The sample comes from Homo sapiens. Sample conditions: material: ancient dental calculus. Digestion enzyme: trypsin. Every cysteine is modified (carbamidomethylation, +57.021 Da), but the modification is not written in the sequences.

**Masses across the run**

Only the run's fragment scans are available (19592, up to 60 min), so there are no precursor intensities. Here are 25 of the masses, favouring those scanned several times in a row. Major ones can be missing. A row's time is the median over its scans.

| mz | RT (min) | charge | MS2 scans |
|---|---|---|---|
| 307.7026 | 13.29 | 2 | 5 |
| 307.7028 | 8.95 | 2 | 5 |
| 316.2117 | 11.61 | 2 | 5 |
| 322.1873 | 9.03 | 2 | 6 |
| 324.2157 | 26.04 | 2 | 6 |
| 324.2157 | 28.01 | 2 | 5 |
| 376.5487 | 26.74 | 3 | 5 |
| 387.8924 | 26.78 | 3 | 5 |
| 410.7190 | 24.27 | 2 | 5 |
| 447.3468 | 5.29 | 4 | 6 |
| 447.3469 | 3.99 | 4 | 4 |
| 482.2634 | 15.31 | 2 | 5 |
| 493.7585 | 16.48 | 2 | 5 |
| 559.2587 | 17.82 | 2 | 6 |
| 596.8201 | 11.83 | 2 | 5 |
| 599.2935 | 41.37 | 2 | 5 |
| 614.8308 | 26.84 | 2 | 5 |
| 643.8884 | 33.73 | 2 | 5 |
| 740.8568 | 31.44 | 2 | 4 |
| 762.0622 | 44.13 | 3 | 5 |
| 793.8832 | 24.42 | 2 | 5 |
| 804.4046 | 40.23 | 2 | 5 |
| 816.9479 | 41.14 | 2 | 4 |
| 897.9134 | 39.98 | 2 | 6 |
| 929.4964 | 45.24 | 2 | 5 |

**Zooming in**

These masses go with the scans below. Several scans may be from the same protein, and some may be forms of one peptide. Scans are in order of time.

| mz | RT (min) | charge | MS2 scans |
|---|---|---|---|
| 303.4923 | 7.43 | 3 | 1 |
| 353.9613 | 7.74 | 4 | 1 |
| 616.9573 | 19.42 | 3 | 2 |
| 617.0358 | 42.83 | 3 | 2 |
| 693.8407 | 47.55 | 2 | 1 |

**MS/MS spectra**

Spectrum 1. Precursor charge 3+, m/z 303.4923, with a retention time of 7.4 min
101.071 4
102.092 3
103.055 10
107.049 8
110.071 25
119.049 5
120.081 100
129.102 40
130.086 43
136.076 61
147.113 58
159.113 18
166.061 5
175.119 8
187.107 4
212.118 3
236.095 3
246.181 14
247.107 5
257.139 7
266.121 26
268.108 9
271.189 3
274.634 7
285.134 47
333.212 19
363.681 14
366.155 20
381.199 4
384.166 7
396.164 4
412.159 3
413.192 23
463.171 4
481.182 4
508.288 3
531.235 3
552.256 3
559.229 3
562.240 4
Peak annotations:
* 147.113 = y1
* 246.181 = y2
* 333.212 = y3
* 381.199 = y6^2
* 285.134 = b2
* 413.192 = b3
* 129.102 = y1-18
* 130.086 = y1-17
* 396.164 = b3-17
* 559.229 = b4-17
* 257.139 = a2
* 159.113 = SV-28 internal
* 187.107 = SV internal
* 101.071 = immonium Q
* 110.071 = immonium H
* 120.081 = immonium F
* 136.076 = immonium Y
First choice: FHQYSVK
Assignment confidence: confident
Source protein: Protein S100-A9 (S100A9, P06702)

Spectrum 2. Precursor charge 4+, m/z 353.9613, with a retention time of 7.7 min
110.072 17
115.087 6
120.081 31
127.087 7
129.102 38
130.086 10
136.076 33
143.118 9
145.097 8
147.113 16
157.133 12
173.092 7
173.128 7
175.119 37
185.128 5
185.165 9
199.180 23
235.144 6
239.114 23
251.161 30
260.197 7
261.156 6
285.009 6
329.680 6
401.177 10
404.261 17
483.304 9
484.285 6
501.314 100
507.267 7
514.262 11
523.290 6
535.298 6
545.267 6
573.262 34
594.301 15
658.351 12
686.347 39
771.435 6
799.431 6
Peak annotations: nothing assigned
First choice: no confident match

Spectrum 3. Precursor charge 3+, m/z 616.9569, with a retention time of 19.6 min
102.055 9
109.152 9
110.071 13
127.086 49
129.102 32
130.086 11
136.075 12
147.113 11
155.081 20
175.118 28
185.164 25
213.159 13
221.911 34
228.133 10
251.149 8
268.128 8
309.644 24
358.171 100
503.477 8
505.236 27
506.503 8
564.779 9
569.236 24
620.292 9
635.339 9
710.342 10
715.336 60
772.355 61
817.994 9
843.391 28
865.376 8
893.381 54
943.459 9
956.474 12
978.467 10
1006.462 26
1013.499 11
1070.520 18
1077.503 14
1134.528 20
Peak annotations:
* 175.118 = y1
* 505.236 = y5
* 309.644 = y6^2
* 715.336 = y7
* 358.171 = y7^2
* 772.355 = y8
* 843.391 = y9
* 956.474 = y10
* 1013.499 = y11
* 155.081 = b2
* 268.128 = b3
* 569.236 = b6
* 893.381 = b10
* 1006.462 = b11
* 1077.503 = b12
* 1134.528 = b13
* 1070.520 = b13-64
* 127.086 = a2
* 978.467 = a11
* 102.055 = immonium E
First choice: GPP[Oxidation]GPM[Oxidation]GPP[Oxidation]GLAGPP[Oxidation]GESGR
Assignment confidence: possible
Alternative assignments: GPP[Oxidation]GP[Oxidation]MGPP[Oxidation]GLAGPP[Oxidation]GESGR, unlikely; GPP[Oxidation]GPMGP[Oxidation]P[Oxidation]GLAGPP[Oxidation]GESGR, unlikely
Positional isomers that this scan does not fully resolve.
Source protein: Collagen alpha-1(I) chain (COL1A1, P02452), if the peptide is right

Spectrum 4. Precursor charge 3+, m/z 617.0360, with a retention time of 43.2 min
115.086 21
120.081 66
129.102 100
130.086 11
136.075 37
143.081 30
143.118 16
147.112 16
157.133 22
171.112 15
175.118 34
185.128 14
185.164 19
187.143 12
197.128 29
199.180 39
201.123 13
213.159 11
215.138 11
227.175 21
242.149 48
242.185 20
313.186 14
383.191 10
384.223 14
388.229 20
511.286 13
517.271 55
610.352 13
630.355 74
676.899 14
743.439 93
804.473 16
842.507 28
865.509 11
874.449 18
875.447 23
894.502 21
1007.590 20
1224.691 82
Peak annotations:
* 743.439 = y7
* 842.507 = y8
* 171.112 = b2
* 1007.590 = b11
* 143.118 = a2
First choice: IGGIGTVPVGRVETGVLKP
Assignment confidence: unlikely
Source protein: Elongation factor 1-alpha 1 (EEF1A1, P68104) (or a close relative), if the peptide is right

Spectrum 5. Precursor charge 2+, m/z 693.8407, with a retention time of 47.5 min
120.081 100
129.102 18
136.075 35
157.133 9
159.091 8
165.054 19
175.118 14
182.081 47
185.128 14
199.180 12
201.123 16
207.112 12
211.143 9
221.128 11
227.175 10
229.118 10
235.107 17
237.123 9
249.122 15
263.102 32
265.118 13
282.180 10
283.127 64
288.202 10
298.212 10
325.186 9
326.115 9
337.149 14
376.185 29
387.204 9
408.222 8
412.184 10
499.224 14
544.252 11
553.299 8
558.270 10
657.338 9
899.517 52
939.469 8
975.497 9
Peak annotations:
* 182.081 = y1
* 283.127 = y2
* 544.252 = b5
* 657.338 = b6
* 265.118 = y2-18
* 412.184 = y3-18
* 499.224 = y4-18
* 939.469 = b10-18
* 129.102 = a2
* 199.180 = LI-28 internal
* 207.112 = SF-28 internal
* 221.128 = FT-28 internal
* 227.175 = LI internal
* 235.107 = SF internal
* 249.122 = FT internal
* 387.204 = CLI internal
* 120.081 = immonium F
* 136.075 = immonium Y
First choice: VGNCLIGGVSFTY
Assignment confidence: probable
Source protein: Defensin alpha 4 (DEFA4, P12838)

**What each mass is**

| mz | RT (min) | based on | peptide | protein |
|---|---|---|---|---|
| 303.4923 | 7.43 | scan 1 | FHQYSVK | S100A9 |
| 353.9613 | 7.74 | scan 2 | unknown | - |
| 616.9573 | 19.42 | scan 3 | GPP[Oxidation]GPM[Oxidation]GPP[Oxidation]GLAGPP[Oxidation]GESGR (only a guess) | COL1A1, if the peptide is right |
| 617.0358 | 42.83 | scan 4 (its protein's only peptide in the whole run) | IGGIGTVPVGRVETGVLKP (only a guess) | EEF1A1 (or a close relative), if the peptide is right (rests on one peptide) |
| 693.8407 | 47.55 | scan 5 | VGNCLIGGVSFTY | DEFA4 |